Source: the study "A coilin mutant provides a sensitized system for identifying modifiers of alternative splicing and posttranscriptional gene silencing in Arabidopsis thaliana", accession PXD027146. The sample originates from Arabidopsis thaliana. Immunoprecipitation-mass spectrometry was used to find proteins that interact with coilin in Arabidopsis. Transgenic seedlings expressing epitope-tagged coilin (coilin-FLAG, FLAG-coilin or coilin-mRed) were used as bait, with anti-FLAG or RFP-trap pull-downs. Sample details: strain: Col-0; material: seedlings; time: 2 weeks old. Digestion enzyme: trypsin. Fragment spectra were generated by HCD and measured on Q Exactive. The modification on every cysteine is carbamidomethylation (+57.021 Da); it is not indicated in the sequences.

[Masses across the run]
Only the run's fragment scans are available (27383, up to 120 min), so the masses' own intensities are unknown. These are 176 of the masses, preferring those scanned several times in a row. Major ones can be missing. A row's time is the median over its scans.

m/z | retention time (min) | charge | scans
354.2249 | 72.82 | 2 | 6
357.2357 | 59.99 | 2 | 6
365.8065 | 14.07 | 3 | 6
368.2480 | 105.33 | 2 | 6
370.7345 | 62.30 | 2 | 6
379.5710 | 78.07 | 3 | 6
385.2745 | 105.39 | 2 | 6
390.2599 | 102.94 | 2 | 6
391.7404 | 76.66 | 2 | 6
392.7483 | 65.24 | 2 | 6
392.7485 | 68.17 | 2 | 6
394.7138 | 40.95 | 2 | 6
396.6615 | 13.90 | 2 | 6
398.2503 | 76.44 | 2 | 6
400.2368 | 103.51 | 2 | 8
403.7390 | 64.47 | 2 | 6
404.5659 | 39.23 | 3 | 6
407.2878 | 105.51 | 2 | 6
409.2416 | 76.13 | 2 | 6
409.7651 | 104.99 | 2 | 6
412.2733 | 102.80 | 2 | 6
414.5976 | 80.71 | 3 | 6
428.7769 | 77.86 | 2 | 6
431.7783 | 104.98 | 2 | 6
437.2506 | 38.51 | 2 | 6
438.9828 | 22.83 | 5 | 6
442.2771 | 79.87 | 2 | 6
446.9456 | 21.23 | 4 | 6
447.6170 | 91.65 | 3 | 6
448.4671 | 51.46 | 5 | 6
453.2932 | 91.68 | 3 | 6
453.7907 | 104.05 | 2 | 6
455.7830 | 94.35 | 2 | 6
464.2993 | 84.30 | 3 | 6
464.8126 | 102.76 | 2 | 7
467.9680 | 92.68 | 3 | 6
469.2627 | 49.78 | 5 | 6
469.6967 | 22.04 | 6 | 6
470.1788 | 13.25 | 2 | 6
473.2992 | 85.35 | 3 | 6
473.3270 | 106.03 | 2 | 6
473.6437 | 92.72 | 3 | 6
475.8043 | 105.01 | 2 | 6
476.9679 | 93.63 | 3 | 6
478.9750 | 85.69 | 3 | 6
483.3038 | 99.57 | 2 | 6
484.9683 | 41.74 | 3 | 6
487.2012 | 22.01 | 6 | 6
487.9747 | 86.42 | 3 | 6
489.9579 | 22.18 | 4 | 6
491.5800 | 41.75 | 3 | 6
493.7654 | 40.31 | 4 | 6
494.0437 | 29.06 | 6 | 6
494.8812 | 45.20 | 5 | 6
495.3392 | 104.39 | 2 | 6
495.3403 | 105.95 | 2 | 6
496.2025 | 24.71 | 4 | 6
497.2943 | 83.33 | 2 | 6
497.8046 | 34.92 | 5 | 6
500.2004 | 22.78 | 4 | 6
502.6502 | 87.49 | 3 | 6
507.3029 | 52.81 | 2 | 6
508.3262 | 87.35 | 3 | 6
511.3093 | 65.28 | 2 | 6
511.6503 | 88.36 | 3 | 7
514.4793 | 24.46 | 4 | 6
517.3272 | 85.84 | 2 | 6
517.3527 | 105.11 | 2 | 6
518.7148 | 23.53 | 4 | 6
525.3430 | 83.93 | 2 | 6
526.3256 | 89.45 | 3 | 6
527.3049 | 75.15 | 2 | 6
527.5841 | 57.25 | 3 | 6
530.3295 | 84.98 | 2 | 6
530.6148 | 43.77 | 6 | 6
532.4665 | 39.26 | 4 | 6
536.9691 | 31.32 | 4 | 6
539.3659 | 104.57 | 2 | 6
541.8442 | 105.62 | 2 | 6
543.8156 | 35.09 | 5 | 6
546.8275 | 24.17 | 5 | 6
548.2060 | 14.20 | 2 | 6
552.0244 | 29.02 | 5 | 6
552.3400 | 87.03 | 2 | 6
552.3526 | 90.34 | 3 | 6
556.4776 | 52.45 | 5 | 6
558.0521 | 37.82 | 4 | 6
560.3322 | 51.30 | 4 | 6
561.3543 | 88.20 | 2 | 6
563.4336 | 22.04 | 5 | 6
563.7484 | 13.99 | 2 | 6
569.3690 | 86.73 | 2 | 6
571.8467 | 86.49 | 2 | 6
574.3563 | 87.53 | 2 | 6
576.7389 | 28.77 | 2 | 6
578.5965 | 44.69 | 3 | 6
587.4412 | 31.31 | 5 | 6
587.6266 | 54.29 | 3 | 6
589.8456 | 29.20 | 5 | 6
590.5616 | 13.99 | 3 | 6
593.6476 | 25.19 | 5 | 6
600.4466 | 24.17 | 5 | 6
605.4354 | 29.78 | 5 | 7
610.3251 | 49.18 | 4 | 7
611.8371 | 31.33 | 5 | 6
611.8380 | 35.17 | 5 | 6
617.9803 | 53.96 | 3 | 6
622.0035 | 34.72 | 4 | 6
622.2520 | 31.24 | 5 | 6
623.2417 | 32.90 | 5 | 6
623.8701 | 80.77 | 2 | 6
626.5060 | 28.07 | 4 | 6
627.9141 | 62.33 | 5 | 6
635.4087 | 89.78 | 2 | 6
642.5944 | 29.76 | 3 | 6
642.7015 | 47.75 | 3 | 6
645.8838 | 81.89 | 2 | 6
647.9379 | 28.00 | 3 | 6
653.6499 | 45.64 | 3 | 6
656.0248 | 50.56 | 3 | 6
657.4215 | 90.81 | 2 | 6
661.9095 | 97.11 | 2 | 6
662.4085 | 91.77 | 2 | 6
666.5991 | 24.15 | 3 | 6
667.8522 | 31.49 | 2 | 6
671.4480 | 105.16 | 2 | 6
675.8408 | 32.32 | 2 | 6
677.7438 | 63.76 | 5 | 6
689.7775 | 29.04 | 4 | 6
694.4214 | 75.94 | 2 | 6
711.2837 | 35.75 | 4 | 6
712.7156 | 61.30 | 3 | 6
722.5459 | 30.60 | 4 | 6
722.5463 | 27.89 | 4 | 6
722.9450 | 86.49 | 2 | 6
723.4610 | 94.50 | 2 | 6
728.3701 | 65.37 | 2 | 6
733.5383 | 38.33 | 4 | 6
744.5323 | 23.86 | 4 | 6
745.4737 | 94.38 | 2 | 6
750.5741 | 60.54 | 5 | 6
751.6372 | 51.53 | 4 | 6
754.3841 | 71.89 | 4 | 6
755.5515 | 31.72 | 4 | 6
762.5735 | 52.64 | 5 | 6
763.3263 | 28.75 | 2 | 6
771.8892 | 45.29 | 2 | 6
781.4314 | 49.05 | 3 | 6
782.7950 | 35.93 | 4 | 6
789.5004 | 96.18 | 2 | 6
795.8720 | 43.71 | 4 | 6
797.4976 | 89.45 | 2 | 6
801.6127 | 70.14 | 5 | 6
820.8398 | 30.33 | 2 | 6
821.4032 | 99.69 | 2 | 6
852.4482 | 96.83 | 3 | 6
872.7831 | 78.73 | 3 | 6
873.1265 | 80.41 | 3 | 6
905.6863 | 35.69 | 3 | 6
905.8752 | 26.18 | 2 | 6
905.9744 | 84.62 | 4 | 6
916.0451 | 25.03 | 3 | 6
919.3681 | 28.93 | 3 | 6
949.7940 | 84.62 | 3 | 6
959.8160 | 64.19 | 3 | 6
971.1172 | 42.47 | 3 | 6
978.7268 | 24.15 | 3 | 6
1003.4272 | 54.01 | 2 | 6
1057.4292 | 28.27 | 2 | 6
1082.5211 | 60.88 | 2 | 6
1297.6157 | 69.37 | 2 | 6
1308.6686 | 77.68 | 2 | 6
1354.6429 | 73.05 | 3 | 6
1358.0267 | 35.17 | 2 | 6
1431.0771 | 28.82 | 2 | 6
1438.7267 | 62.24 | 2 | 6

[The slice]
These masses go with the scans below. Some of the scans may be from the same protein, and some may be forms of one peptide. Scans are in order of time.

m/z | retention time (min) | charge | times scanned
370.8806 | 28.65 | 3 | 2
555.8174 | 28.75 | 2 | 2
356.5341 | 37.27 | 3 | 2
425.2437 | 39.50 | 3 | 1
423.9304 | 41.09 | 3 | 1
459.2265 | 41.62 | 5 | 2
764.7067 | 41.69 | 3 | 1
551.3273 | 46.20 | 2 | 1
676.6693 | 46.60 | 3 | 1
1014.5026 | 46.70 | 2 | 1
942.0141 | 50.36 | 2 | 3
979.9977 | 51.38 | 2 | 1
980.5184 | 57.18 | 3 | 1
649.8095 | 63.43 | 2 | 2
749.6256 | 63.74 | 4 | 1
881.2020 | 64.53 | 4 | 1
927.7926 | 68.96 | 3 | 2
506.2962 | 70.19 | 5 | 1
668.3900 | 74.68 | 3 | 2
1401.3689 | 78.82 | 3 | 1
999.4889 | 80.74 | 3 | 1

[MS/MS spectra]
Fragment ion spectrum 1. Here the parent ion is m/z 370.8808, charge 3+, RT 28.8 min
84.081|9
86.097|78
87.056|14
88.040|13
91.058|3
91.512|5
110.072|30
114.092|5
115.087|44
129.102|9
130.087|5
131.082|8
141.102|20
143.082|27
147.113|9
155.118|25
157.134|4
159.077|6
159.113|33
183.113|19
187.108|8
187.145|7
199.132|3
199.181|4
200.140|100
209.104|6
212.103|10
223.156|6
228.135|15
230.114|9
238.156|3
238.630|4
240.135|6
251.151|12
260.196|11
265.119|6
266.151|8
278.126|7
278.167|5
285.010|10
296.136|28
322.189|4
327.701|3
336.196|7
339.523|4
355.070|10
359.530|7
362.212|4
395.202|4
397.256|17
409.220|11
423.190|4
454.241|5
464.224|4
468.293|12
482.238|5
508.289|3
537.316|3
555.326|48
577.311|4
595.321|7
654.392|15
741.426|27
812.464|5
Leading candidate: NIAASVSAHLK, high
From: Bifunctional monothiol glutaredoxin-S16, chloroplastic (GRXS16, Q8H7F6)
Fragment assignments: 84.081 -> imm K-NH3; 86.097 -> imm L/I; 87.056 -> a1; 110.072 -> imm H; 115.087 -> internal-AA-CO; 129.102 -> y1-H2O; 130.087 -> y1-NH3; 131.082 -> internal-AS-CO; 143.082 -> internal-AA; 147.113 -> y1; 159.077 -> internal-AS; 159.113 -> internal-SV-CO; 187.108 -> internal-SV; 199.132 -> y3++; 200.140 -> a2; 209.104 -> internal-AH; 212.103 -> internal-AAS-H2O; 223.156 -> internal-HL-CO; 228.135 -> b2; 230.114 -> internal-AAS; 251.151 -> internal-HL; 260.196 -> y2; 278.126 -> internal-SAH-H2O; 278.167 -> y5++; 296.136 -> internal-SAH; 322.189 -> internal-AHL; 327.701 -> y6++; 362.212 -> y7-H2O++; 395.202 -> internal-VSAH; 397.256 -> y3; 409.220 -> internal-SAHL; 468.293 -> y4; 537.316 -> y5-H2O; 555.326 -> y5; 654.392 -> y6; 741.426 -> y7; 812.464 -> y8

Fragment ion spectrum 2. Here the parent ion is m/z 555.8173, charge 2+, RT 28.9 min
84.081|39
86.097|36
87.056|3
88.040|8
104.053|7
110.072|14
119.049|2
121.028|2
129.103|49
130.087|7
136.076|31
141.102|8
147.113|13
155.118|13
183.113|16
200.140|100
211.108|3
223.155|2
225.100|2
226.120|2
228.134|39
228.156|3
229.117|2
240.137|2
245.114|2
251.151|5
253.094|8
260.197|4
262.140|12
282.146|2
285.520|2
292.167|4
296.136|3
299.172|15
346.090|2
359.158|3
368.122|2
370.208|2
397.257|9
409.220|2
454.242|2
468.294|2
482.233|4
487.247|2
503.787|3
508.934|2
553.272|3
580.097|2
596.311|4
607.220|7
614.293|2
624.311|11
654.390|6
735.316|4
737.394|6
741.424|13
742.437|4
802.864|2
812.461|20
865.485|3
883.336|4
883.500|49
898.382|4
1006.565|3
Same neutral mass as scan 1, in a different charge state and at about the same time. Shared peaks include scan 1's b2, y1, y2, y3, y4, y6, y7 and y8.
Leading candidate: NIAASVSAHLK, high
From: Bifunctional monothiol glutaredoxin-S16, chloroplastic (GRXS16, Q8H7F6)
Fragment assignments: 84.081 -> imm K-NH3; 86.097 -> imm L/I; 87.056 -> a1; 110.072 -> imm H; 129.103 -> y1-H2O; 130.087 -> y1-NH3; 147.113 -> y1; 200.140 -> a2; 211.108 -> b2-NH3; 223.155 -> internal-HL-CO; 228.134 -> b2; 251.151 -> internal-HL; 260.197 -> y2; 282.146 -> b3-NH3; 296.136 -> internal-SAH; 299.172 -> b3; 370.208 -> b4; 397.257 -> y3; 409.220 -> internal-SAHL; 468.294 -> y4; 654.390 -> y6; 741.424 -> y7; 812.461 -> y8; 865.485 -> y9-H2O; 883.500 -> y9

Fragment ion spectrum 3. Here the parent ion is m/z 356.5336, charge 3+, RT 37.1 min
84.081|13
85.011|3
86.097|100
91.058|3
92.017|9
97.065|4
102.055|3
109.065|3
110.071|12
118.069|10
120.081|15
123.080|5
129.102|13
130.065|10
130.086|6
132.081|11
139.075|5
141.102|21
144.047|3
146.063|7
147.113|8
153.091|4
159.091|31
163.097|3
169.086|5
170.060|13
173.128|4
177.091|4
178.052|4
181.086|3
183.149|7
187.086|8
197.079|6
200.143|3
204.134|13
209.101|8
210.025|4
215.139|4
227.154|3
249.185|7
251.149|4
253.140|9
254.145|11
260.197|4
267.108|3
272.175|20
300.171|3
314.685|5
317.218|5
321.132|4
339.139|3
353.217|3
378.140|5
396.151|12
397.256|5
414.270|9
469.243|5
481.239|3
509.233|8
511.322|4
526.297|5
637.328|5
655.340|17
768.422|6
Leading candidate: LWIEEHIK, high
From: Bifunctional monothiol glutaredoxin-S16, chloroplastic (GRXS16, Q8H7F6)
Fragment assignments: 84.081 -> imm K-NH3; 86.097 -> imm L/I; 102.055 -> imm E; 110.071 -> imm H; 129.102 -> y1-H2O; 130.086 -> y1-NH3; 147.113 -> y1; 159.091 -> imm W; 251.149 -> internal-HI; 260.197 -> y2; 267.108 -> internal-EH; 272.175 -> a2; 300.171 -> b2; 378.140 -> internal-EEH-H2O; 396.151 -> internal-EEH; 397.256 -> y3; 469.243 -> y7-NH3++; 509.233 -> internal-IEEH; 526.297 -> y4; 637.328 -> y5-H2O; 655.340 -> y5; 768.422 -> y6

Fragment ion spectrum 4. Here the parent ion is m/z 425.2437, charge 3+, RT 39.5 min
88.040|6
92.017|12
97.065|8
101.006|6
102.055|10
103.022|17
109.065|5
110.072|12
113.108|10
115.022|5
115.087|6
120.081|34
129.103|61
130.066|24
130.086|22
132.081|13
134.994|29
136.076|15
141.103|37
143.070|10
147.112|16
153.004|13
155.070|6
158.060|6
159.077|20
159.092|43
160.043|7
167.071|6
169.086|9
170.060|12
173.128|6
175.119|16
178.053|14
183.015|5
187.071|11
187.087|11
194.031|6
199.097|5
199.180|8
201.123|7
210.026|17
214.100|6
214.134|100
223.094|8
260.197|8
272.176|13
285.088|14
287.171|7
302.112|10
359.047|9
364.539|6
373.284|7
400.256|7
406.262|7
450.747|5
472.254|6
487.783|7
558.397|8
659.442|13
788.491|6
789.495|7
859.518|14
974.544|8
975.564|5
Leading candidate: IWDAETGKLLK, high
From: Eukaryotic translation initiation factor 3 subunit I (TIF3I1, Q38884)
Fragment assignments: 88.040 -> imm D; 102.055 -> imm E; 129.103 -> y1-H2O; 130.086 -> y1-NH3; 147.112 -> y1; 159.092 -> imm W; 260.197 -> y2; 272.176 -> a2; 373.284 -> y3; 487.783 -> y9++; 558.397 -> y5; 659.442 -> y6; 788.491 -> y7; 859.518 -> y8; 974.544 -> y9

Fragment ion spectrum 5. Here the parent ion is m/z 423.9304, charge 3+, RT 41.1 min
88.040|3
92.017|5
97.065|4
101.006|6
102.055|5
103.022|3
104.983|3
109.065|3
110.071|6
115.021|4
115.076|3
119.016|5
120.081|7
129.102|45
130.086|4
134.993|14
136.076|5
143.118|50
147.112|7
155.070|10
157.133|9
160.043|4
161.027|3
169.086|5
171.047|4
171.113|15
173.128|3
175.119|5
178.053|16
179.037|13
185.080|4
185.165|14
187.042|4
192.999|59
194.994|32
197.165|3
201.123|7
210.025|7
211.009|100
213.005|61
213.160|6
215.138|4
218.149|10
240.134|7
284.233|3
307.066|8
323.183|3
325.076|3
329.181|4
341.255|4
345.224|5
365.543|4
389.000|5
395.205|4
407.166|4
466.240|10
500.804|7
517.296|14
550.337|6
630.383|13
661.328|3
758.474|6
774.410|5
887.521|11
Leading candidate: GIVLEKIGIEAK, high
From: Small ribosomal subunit protein uS12z (RPS23A, Q9SF35) (or a close relative)
Fragment assignments: 102.055 -> imm E; 129.102 -> y1-H2O; 130.086 -> y1-NH3; 143.118 -> a2; 147.112 -> y1; 171.113 -> b2; 201.123 -> y2-NH3; 218.149 -> y2; 329.181 -> y3-H2O; 500.804 -> y9++; 517.296 -> y5; 550.337 -> y10++; 630.383 -> y6; 758.474 -> y7; 887.521 -> y8

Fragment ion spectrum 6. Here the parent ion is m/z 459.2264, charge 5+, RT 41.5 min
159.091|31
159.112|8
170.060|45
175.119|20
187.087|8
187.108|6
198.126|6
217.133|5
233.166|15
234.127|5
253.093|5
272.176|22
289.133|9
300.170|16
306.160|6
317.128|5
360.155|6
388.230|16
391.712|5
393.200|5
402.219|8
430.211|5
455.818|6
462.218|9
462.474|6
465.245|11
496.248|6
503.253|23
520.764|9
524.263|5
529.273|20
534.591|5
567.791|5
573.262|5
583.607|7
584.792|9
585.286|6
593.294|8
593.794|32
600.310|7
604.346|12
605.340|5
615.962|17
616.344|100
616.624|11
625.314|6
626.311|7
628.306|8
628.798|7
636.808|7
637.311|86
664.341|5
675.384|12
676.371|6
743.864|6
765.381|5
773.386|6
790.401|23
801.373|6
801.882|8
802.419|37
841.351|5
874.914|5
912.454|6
Leading candidate: WFLPFDHSQESKDATERAK, fairly high
From: Myrosinase 1 (TGG1, P37702)
Fragment assignments: 159.091 -> imm W; 306.160 -> a2; 455.818 -> precursor-NH3^5; 496.248 -> y13+++; 534.591 -> y14+++; 567.791 -> y10++; 583.607 -> y15+++; 604.346 -> y5; 615.962 -> y16+++; 675.384 -> y6; 743.864 -> y13++; 773.386 -> y7-NH3; 790.401 -> y7; 801.373 -> y14++; 874.914 -> y15++

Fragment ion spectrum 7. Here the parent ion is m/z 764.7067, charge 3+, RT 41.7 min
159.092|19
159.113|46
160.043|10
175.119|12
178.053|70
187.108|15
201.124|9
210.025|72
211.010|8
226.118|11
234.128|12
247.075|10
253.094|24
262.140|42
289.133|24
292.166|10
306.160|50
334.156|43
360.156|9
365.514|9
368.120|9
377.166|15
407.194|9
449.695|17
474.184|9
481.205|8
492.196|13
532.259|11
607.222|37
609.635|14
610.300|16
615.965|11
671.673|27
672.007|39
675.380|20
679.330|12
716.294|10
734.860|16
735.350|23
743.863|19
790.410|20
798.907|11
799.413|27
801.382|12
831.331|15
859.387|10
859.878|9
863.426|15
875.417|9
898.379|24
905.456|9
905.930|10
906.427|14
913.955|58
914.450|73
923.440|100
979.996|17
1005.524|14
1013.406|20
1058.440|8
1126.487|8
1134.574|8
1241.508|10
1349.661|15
The same neutral mass as scan 6, in a different charge state and at about the same time. Recurring here: that scan's y6, y7, y13++, y14++ and y16+++.
Leading candidate: WFLPFDHSQESKDATERAK, high
From: Myrosinase 1 (TGG1, P37702)
Fragment assignments: 159.092 -> imm W; 201.124 -> y2-NH3; 306.160 -> a2; 334.156 -> b2; 360.156 -> internal-PFD; 615.965 -> y16+++; 675.380 -> y6; 734.860 -> y13-H2O++; 735.350 -> y13-NH3++; 743.863 -> y13++; 790.410 -> y7; 801.382 -> y14++; 914.450 -> y16-H2O++; 923.440 -> y16++; 979.996 -> y17++; 1005.524 -> y9; 1134.574 -> y10; 1349.661 -> y12

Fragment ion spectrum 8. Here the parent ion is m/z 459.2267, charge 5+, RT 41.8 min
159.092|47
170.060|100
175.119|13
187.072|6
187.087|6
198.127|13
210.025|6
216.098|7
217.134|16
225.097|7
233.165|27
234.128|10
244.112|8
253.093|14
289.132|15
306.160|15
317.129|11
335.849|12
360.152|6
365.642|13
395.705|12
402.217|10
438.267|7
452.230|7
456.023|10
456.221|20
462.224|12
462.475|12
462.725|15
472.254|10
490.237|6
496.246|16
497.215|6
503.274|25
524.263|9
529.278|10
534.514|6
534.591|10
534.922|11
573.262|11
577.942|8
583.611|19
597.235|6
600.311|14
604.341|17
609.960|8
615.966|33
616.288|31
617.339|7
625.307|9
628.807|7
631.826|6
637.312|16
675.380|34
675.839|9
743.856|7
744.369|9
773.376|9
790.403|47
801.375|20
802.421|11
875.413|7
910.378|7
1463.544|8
The same neutral mass as scan 7, in a different charge state and at about the same time. Recurring here: scan 7's y6, y7, y13++, y14++ and y16+++.
Leading candidate: WFLPFDHSQESKDATERAK, high
From: Myrosinase 1 (TGG1, P37702)
Fragment assignments: 159.092 -> imm W; 306.160 -> a2; 335.849 -> y9+++; 360.152 -> internal-PFD; 395.705 -> y7++; 496.246 -> y13+++; 497.215 -> internal-PFDH; 503.274 -> y9++; 534.591 -> y14+++; 534.922 -> y14+++ M+1; 583.611 -> y15+++; 604.341 -> y5; 615.966 -> y16+++; 631.826 -> y11++; 675.380 -> y6; 743.856 -> y13++; 773.376 -> y7-NH3; 790.403 -> y7; 801.375 -> y14++

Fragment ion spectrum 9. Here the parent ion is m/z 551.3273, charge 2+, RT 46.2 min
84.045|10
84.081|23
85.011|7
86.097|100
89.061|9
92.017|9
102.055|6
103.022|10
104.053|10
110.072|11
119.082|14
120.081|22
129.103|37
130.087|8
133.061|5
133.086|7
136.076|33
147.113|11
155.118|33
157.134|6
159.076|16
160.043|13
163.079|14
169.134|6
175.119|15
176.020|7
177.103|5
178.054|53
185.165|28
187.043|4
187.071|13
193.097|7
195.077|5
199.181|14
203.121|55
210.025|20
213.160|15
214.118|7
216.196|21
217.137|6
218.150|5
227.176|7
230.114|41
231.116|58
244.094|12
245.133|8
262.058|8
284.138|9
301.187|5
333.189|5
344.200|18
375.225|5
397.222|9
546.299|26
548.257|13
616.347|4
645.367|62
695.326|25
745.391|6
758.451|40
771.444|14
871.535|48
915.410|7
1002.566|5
Leading candidate: VMLIVNVASR, high
From: Phospholipid hydroperoxide glutathione peroxidase 1, chloroplastic (GPX1, P52032)
Fragment assignments: 86.097 -> imm L/I; 104.053 -> imm M; 175.119 -> y1; 203.121 -> a2; 231.116 -> b2; 333.189 -> y3; 344.200 -> b3; 546.299 -> y5; 645.367 -> y6; 758.451 -> y7; 871.535 -> y8

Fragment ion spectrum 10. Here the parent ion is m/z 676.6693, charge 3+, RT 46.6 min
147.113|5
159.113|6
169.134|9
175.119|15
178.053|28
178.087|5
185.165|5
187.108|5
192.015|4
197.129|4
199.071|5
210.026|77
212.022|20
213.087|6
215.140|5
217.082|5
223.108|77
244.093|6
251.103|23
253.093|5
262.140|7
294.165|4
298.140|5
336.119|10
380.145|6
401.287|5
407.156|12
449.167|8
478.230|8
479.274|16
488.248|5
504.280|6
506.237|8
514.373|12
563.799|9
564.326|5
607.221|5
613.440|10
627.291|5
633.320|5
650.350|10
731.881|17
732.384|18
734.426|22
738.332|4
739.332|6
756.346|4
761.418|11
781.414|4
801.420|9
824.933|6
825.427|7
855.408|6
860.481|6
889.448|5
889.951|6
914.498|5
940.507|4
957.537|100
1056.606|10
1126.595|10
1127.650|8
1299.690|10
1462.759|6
Leading candidate: SYESVYGDAVPVKELSER, high
From: Proteasome subunit alpha type-3 (PAG1, O23715)
Fragment assignments: 159.113 -> internal-SV-CO; 169.134 -> internal-VP-CO; 175.119 -> y1; 187.108 -> internal-SV; 197.129 -> internal-VP; 199.071 -> internal-ES-H2O; 217.082 -> internal-ES; 223.108 -> a2; 244.093 -> internal-GDA; 251.103 -> b2; 336.119 -> internal-YGD; 380.145 -> b3; 407.156 -> internal-YGDA; 449.167 -> b4-H2O; 479.274 -> y8++; 504.280 -> y4; 564.326 -> y10++; 633.320 -> y5; 650.350 -> y12++; 731.881 -> y13++; 732.384 -> y13++ M+1; 761.418 -> y6; 781.414 -> y14++; 824.933 -> y15++; 825.427 -> y15++ M+1; 860.481 -> y7; 889.448 -> y16++; 889.951 -> y16++ M+1; 940.507 -> y8-NH3; 957.537 -> y8; 1056.606 -> y9; 1127.650 -> y10; 1299.690 -> y12; 1462.759 -> y13

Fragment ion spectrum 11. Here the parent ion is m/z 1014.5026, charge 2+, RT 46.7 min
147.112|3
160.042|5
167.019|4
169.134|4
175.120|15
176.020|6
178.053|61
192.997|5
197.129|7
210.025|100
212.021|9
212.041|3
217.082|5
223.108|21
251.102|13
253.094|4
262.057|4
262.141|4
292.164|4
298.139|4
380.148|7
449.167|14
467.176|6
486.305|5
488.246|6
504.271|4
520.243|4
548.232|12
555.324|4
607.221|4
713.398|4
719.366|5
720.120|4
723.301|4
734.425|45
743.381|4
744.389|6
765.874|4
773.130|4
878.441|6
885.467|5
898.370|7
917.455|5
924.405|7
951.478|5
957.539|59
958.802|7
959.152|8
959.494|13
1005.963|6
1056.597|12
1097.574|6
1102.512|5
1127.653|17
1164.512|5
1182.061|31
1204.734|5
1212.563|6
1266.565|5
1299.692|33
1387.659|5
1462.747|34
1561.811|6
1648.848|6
The same neutral mass as scan 10, in a different charge state and at about the same time. Recurring here: scan 10's b3, y1, y4, y8, y9, y10, y12 and y13.
Leading candidate: SYESVYGDAVPVKELSER, high
From: Proteasome subunit alpha type-3 (PAG1, O23715)
Fragment assignments: 175.120 -> y1; 223.108 -> a2; 251.102 -> b2; 380.148 -> b3; 449.167 -> b4-H2O; 467.176 -> b4; 504.271 -> y4; 548.232 -> b5-H2O; 555.324 -> y10-H2O++; 744.389 -> y6-NH3; 957.539 -> y8; 1056.597 -> y9; 1127.653 -> y10; 1299.692 -> y12; 1462.747 -> y13; 1561.811 -> y14; 1648.848 -> y15

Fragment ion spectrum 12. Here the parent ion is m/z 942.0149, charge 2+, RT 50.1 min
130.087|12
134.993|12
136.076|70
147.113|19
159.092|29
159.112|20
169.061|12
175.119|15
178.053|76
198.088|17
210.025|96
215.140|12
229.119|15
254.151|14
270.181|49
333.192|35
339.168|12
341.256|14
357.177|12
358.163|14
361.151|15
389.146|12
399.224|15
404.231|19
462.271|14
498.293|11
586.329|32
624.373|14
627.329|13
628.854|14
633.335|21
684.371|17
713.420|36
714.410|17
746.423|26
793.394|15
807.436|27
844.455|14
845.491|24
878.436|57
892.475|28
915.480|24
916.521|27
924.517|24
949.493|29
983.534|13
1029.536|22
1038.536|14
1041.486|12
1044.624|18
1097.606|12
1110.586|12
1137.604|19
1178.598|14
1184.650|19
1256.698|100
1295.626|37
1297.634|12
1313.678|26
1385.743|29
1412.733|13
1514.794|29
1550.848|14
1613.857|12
Leading candidate: VGIVEEPDKAVLTQAWK, high
From: Bifunctional monothiol glutaredoxin-S16, chloroplastic (GRXS16, Q8H7F6)
Fragment assignments: 130.087 -> y1-NH3; 147.113 -> y1; 159.092 -> imm W; 215.140 -> internal-LT; 229.119 -> internal-VE; 270.181 -> b3; 333.192 -> y2; 358.163 -> internal-VEE; 399.224 -> internal-GIVE; 404.231 -> y3; 498.293 -> b5; 624.373 -> internal-PDKAVL; 627.329 -> b6; 628.854 -> y11++; 633.335 -> y5; 684.371 -> y12-H2O++; 746.423 -> y6; 807.436 -> y14++; 845.491 -> y7; 892.475 -> y16++; 916.521 -> y8; 949.493 -> b9-H2O; 1038.536 -> b10; 1044.624 -> y9; 1137.604 -> b11; 1256.698 -> y11; 1385.743 -> y12; 1514.794 -> y13; 1550.848 -> b15; 1613.857 -> y14

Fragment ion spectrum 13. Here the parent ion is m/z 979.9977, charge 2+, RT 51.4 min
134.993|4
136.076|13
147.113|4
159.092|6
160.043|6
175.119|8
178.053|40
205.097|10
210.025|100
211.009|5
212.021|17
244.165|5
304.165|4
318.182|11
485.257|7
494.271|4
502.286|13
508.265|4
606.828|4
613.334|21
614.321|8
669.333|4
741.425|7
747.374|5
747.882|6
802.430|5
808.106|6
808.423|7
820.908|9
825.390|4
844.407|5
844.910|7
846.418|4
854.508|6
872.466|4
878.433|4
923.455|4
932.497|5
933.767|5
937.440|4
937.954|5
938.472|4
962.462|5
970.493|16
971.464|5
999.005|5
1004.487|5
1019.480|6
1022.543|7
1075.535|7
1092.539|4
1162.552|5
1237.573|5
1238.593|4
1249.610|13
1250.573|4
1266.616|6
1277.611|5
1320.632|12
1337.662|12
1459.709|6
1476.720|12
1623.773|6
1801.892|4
Leading candidate: GFIFGVASSAYQVEGGRGR picked at isotope +1, fairly high
From: Myrosinase 1 (TGG1, P37702)
Fragment assignments: 136.076 -> imm Y; 175.119 -> y1; 205.097 -> b2; 304.165 -> internal-FGV; 318.182 -> b3; 485.257 -> y5-NH3; 502.286 -> y5; 669.333 -> y13++; 747.374 -> y15++; 747.882 -> y15++ M+1; 820.908 -> y16++; 970.493 -> precursor-H2O++; 1004.487 -> y9-NH3; 1075.535 -> y10-NH3; 1162.552 -> y11-NH3; 1249.610 -> y12-NH3; 1266.616 -> y12; 1320.632 -> y13-NH3; 1337.662 -> y13; 1476.720 -> y15-NH3; 1623.773 -> y16-NH3

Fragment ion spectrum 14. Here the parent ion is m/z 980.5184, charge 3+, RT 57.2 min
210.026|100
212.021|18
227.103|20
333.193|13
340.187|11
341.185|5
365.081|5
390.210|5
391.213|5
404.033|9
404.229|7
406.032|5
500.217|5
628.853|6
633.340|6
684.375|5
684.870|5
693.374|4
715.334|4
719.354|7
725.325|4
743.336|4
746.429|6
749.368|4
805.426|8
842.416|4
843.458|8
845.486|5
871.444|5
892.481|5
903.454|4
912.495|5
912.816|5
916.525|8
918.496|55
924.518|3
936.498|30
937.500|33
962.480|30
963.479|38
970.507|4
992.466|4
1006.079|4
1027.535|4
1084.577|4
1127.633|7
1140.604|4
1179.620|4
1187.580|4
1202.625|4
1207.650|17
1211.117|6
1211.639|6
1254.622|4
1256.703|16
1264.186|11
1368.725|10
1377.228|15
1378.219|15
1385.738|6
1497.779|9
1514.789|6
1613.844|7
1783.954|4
Compared with scan 12, this peptide measures about 1056.52 Da heavier. Shared peaks include scan 12's y7, y8, y11, y11++, y12, y13, y14 and y16++.
Leading candidate: SVPELCGSVKVGIVEEPDKAVLTQAWK, high
From: Bifunctional monothiol glutaredoxin-S16, chloroplastic (GRXS16, Q8H7F6)
Fragment assignments: 333.193 -> y2; 340.187 -> internal-PEL; 404.229 -> y3; 500.217 -> internal-PELC; 628.853 -> y11++; 633.340 -> y5; 684.375 -> y12-H2O++; 684.870 -> y12-NH3++; 693.374 -> y12++; 725.325 -> b7-H2O; 743.336 -> b7; 746.429 -> y6; 749.368 -> y13-NH3++; 845.486 -> y7; 892.481 -> y16++; 916.525 -> y8; 1006.079 -> y18++; 1127.633 -> y21++; 1207.650 -> y22++; 1256.703 -> y11; 1264.186 -> y23++; 1368.725 -> y12-NH3; 1377.228 -> y25++; 1385.738 -> y12; 1497.779 -> y13-NH3; 1514.789 -> y13; 1613.844 -> y14; 1783.954 -> y16

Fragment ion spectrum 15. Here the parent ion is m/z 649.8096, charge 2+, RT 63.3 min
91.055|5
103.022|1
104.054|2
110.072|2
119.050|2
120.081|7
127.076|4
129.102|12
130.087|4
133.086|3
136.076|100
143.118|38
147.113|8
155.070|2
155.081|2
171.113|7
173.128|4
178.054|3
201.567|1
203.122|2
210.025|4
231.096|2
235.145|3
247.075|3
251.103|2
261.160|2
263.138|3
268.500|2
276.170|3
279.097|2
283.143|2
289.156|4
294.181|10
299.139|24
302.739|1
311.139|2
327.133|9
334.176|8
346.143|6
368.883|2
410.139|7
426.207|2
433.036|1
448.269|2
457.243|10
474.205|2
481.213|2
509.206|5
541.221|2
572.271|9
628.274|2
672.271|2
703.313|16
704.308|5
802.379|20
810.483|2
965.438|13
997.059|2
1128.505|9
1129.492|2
Leading candidate: GIYYVMDYFK, high
From: Myrosinase 1 (TGG1, P37702)
Fragment assignments: 104.054 -> imm M; 120.081 -> imm F; 129.102 -> y1-H2O; 130.087 -> y1-NH3; 136.076 -> imm Y; 143.118 -> a2; 147.113 -> y1; 171.113 -> b2; 235.145 -> internal-YV-CO; 247.075 -> internal-MD; 251.103 -> internal-DY-CO; 263.138 -> internal-YV; 276.170 -> y2-H2O; 279.097 -> internal-DY; 283.143 -> internal-YF-CO; 294.181 -> y2; 299.139 -> internal-YY-CO; 311.139 -> internal-YF; 327.133 -> internal-YY; 334.176 -> b3; 346.143 -> internal-VMD; 410.139 -> internal-MDY; 457.243 -> y3; 509.206 -> internal-YVMD; 572.271 -> y4; 703.313 -> y5; 802.379 -> y6; 965.438 -> y7; 1128.505 -> y8

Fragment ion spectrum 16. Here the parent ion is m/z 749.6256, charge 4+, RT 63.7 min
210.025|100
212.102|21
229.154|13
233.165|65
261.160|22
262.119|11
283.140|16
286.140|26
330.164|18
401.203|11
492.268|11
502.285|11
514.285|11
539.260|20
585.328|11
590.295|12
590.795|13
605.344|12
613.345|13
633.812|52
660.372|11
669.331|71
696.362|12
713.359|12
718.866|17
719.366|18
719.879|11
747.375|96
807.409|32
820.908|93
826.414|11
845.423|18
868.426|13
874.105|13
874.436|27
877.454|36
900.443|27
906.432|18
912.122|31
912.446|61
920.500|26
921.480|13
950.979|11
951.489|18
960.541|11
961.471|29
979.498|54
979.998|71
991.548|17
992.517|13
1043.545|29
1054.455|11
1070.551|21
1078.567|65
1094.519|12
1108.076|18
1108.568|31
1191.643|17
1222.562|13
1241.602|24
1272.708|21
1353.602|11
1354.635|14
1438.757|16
Leading candidate: LFNSGNFEKGFIFGVASSAYQVEGGRGR picked at isotope +1, fairly high
From: Myrosinase 1 (TGG1, P37702)
Fragment assignments: 233.165 -> a2; 261.160 -> b2; 262.119 -> internal-FN; 286.140 -> internal-VEG; 502.285 -> y5; 539.260 -> b10-NH3++; 590.295 -> y11++; 590.795 -> y11++ M+1; 633.812 -> y12++; 669.331 -> y13++; 713.359 -> y7-NH3; 718.866 -> y14++; 719.366 -> y14++ M+1; 747.375 -> y15++; 820.908 -> y16++; 874.105 -> y25+++; 874.436 -> y25+++ M+1; 877.454 -> y17++; 912.122 -> y26+++; 950.979 -> y18++; 951.489 -> y18++ M+1; 979.498 -> y19++; 979.998 -> y19++ M+1; 1043.545 -> y20++; 1094.519 -> b10; 1108.076 -> y21++; 1241.602 -> b11

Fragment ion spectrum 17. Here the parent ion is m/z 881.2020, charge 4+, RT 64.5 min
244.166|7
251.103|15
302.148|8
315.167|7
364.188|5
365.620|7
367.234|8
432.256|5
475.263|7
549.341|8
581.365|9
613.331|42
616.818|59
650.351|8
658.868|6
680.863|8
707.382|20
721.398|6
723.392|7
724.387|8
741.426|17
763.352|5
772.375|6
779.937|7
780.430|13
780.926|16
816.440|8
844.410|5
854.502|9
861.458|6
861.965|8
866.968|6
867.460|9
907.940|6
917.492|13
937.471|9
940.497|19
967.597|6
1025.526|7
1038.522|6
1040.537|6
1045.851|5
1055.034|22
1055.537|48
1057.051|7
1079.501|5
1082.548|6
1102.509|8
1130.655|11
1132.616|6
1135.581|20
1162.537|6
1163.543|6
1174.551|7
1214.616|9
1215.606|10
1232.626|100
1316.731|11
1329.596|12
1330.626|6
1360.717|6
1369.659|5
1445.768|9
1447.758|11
Leading candidate: SYITGYQASKDDITVFTALSKPPTSEFVNVSR, high
From: Elongation factor 1-delta 2 (At2g18110, Q9SI20)
Fragment assignments: 251.103 -> b2; 364.188 -> b3; 475.263 -> y4; 616.818 -> y11++; 680.863 -> y12++; 721.398 -> y6; 724.387 -> y13++; 763.352 -> b14-H2O++; 772.375 -> b14++; 780.926 -> y14++; 816.440 -> y15++; 866.968 -> y16++; 937.471 -> y8; 940.497 -> y17++; 1038.522 -> y9; 1135.581 -> y10; 1214.616 -> y11-H2O; 1215.606 -> y11-NH3; 1232.626 -> y11; 1329.596 -> b12; 1360.717 -> y12; 1447.758 -> y13

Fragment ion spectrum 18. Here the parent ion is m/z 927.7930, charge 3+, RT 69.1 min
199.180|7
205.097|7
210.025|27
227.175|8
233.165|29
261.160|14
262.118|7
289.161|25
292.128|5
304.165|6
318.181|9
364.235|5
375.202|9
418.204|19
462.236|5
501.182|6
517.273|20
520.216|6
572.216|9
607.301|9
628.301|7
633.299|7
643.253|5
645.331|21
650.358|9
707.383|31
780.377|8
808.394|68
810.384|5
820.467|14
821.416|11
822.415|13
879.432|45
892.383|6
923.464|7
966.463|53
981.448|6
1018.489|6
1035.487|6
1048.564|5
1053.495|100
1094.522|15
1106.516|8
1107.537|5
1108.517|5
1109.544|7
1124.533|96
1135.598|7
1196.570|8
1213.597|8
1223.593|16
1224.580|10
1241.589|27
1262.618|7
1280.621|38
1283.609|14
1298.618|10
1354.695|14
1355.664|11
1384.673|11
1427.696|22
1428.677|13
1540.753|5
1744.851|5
Leading candidate: LFNSGNFEKGFIFGVASSAYQVEGGR, high
From: Myrosinase 1 (TGG1, P37702)
Fragment assignments: 205.097 -> internal-GF; 233.165 -> a2; 261.160 -> b2; 262.118 -> internal-FN; 289.161 -> y3; 292.128 -> internal-YQ; 304.165 -> internal-FGV; 318.181 -> internal-GFI; 375.202 -> b3; 418.204 -> y4; 462.236 -> b4; 517.273 -> y5; 628.301 -> y6-NH3; 633.299 -> b6; 645.331 -> y6; 808.394 -> y7; 879.432 -> y8; 892.383 -> b8-NH3; 966.463 -> y9; 1035.487 -> y10-H2O; 1053.495 -> y10; 1094.522 -> b10; 1106.516 -> y11-H2O; 1124.533 -> y11; 1213.597 -> a11; 1223.593 -> y12; 1224.580 -> b11-NH3; 1241.589 -> b11; 1262.618 -> y13-H2O; 1280.621 -> y13; 1427.696 -> y14; 1744.851 -> y17

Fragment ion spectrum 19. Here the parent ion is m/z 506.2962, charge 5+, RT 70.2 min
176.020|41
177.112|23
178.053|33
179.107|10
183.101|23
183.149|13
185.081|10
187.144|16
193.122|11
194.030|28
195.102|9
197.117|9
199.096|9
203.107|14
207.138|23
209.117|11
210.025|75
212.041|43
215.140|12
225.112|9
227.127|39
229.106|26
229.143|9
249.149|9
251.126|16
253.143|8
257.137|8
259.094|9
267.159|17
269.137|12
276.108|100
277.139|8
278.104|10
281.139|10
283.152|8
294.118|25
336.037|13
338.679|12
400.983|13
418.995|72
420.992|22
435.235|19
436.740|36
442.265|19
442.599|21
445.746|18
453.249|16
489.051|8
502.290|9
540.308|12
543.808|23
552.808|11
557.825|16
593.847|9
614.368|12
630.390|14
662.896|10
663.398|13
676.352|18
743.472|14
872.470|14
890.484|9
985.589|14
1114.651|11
Leading candidate: LTPGRHVELTVPLEELIDRLVK, fairly high
From: Bifunctional monothiol glutaredoxin-S16, chloroplastic (GRXS16, Q8H7F6)
Fragment assignments: 187.144 -> a2; 215.140 -> b2; 436.740 -> b8-H2O++; 442.265 -> y11+++; 442.599 -> y11+++ M+1; 445.746 -> b8++; 502.290 -> b9++; 543.808 -> b10-H2O++; 552.808 -> b10++; 557.825 -> y9++; 614.368 -> y10++; 630.390 -> y5; 662.896 -> y11++; 663.398 -> y11++ M+1; 676.352 -> internal-PGRHVE; 743.472 -> y6; 872.470 -> b8-H2O; 890.484 -> b8; 985.589 -> y8; 1114.651 -> y9

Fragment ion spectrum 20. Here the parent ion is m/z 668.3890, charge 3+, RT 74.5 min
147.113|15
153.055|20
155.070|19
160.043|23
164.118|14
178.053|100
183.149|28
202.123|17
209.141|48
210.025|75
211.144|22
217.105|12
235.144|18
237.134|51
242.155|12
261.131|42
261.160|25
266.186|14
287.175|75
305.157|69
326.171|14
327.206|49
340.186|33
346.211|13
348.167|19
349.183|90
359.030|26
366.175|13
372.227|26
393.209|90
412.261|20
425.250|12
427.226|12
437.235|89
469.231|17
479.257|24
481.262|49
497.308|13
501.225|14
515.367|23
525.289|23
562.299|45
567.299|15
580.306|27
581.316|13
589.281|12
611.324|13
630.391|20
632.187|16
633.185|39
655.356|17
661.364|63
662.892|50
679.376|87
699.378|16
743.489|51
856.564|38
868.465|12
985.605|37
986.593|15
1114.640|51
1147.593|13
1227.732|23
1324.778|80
Compared with scan 19, this peptide measures about 524.30 Da lighter. The peaks in common include that scan's y5, y6, y8, y9 and y11++. Moved by the same mass: that scan's b8 to 366.175 (b3 here).
Leading candidate: HVELTVPLEELIDRLVK, high
From: Bifunctional monothiol glutaredoxin-S16, chloroplastic (GRXS16, Q8H7F6)
Fragment assignments: 147.113 -> y1; 209.141 -> a2; 237.134 -> b2; 340.186 -> b6++; 348.167 -> b3-H2O; 366.175 -> b3; 479.257 -> b4; 515.367 -> y4; 562.299 -> b5-H2O; 580.306 -> b5; 630.391 -> y5; 661.364 -> b6-H2O; 662.892 -> y11++; 679.376 -> b6; 743.489 -> y6; 856.564 -> y7; 985.605 -> y8; 1114.640 -> y9; 1147.593 -> b10; 1227.732 -> y10; 1324.778 -> y11

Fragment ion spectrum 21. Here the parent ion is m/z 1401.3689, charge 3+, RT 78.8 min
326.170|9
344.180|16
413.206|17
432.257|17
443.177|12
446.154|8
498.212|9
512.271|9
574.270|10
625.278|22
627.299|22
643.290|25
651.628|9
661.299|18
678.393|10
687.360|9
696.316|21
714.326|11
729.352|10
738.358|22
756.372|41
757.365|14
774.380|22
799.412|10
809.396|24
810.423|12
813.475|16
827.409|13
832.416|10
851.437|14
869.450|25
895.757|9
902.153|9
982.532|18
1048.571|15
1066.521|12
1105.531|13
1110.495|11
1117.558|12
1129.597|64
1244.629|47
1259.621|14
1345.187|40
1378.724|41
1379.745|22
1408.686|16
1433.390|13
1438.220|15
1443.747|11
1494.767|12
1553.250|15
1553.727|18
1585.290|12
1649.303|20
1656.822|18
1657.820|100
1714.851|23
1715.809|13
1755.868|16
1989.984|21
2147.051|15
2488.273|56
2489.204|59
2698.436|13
Leading candidate: SLTETELLPITEADSIPSASGVYAVYDKSDELQFVGISR picked at isotope +1, low
From: Bifunctional monothiol glutaredoxin-S16, chloroplastic (GRXS16, Q8H7F6), if the peptide is right
Fragment assignments: 326.170 -> internal-LTE-H2O; 344.180 -> internal-LTE; 413.206 -> b4-H2O; 432.257 -> y4; 512.271 -> internal-PITEA; 627.299 -> internal-PITEAD; 643.290 -> b6-H2O; 661.299 -> b6; 678.393 -> y6; 756.372 -> b7-H2O; 774.380 -> b7; 869.450 -> b8-H2O; 1048.571 -> y9; 1244.629 -> y23++; 1378.724 -> y12; 1649.303 -> y31-NH3++; 1656.822 -> y14; 1657.820 -> y31++; 1755.868 -> y15; 1989.984 -> y17; 2488.273 -> y23

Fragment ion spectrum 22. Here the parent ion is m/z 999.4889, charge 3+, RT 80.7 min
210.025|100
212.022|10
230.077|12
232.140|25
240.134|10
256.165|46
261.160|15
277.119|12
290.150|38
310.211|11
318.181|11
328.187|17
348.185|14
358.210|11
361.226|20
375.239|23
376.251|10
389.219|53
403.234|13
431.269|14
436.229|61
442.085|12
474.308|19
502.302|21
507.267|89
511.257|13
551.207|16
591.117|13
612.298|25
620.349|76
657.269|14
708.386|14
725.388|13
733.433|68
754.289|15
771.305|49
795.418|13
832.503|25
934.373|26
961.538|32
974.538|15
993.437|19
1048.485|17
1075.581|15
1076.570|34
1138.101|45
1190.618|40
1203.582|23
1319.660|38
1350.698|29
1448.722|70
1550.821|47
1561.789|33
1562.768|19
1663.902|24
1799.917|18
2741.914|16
Leading candidate: IAAFVPNDGCLNYIEENDEVLIAGFGR, high
From: Small ribosomal subunit protein uS12z (RPS23A, Q9SF35) (or a close relative)
Fragment assignments: 230.077 -> internal-ND; 232.140 -> y2; 256.165 -> b3; 290.150 -> internal-AAF; 318.181 -> internal-AFV; 375.239 -> a4; 389.219 -> internal-AAFV; 403.234 -> b4; 436.229 -> y4; 474.308 -> a5; 502.302 -> b5; 507.267 -> y5; 620.349 -> y6; 657.269 -> internal-PNDGCL; 733.433 -> y7; 832.503 -> y8; 961.538 -> y9; 1076.570 -> y10; 1190.618 -> y11; 1319.660 -> y12; 1561.789 -> y14

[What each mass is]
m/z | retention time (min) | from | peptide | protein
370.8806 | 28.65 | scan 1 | NIAASVSAHLK | GRXS16
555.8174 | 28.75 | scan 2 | NIAASVSAHLK | GRXS16
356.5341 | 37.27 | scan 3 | LWIEEHIK | GRXS16
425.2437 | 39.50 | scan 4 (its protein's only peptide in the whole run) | IWDAETGKLLK | TIF3I1 (rests on one peptide)
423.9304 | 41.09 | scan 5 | GIVLEKIGIEAK | RPS23A (or a close relative)
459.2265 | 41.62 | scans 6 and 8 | WFLPFDHSQESKDATERAK | TGG1
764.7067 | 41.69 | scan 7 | WFLPFDHSQESKDATERAK | TGG1
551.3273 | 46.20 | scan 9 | VMLIVNVASR | GPX1
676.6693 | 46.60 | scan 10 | SYESVYGDAVPVKELSER | PAG1
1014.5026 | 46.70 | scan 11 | SYESVYGDAVPVKELSER | PAG1
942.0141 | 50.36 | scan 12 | VGIVEEPDKAVLTQAWK | GRXS16
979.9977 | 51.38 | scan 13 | GFIFGVASSAYQVEGGRGR picked at isotope +1 | TGG1
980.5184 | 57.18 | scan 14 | SVPELCGSVKVGIVEEPDKAVLTQAWK | GRXS16
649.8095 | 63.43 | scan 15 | GIYYVMDYFK | TGG1
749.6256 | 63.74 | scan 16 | LFNSGNFEKGFIFGVASSAYQVEGGRGR picked at isotope +1 | TGG1
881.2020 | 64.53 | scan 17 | SYITGYQASKDDITVFTALSKPPTSEFVNVSR | At2g18110
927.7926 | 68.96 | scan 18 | LFNSGNFEKGFIFGVASSAYQVEGGR | TGG1
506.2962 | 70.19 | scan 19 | LTPGRHVELTVPLEELIDRLVK | GRXS16
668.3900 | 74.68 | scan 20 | HVELTVPLEELIDRLVK | GRXS16
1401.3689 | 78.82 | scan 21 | SLTETELLPITEADSIPSASGVYAVYDKSDELQFVGISR picked at isotope +1 (only a guess) | GRXS16, if the peptide is right
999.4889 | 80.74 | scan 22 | IAAFVPNDGCLNYIEENDEVLIAGFGR | RPS23A (or a close relative)

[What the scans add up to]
- Scans 1, 2, 3, 12, 14, 19 and 20: 6 peptides of Bifunctional monothiol glutaredoxin-S16, chloroplastic (GRXS16, Q8H7F6). These scans cover residues 107-152 and 181-202 of its 293 residues. Scan 21 may belong here too.
- Scans 5 and 22: 2 peptides of Small ribosomal subunit protein uS12z (RPS23A, Q9SF35). These scans cover residues 48-59 and 80-106 of its 142 residues. Each could also come from a close relative.
- Scans 6, 7, 8, 13, 15, 16 and 18: 5 peptides of Myrosinase 1 (TGG1, P37702). These scans cover residues 37-64, 279-297 and 399-408 of its 541 residues.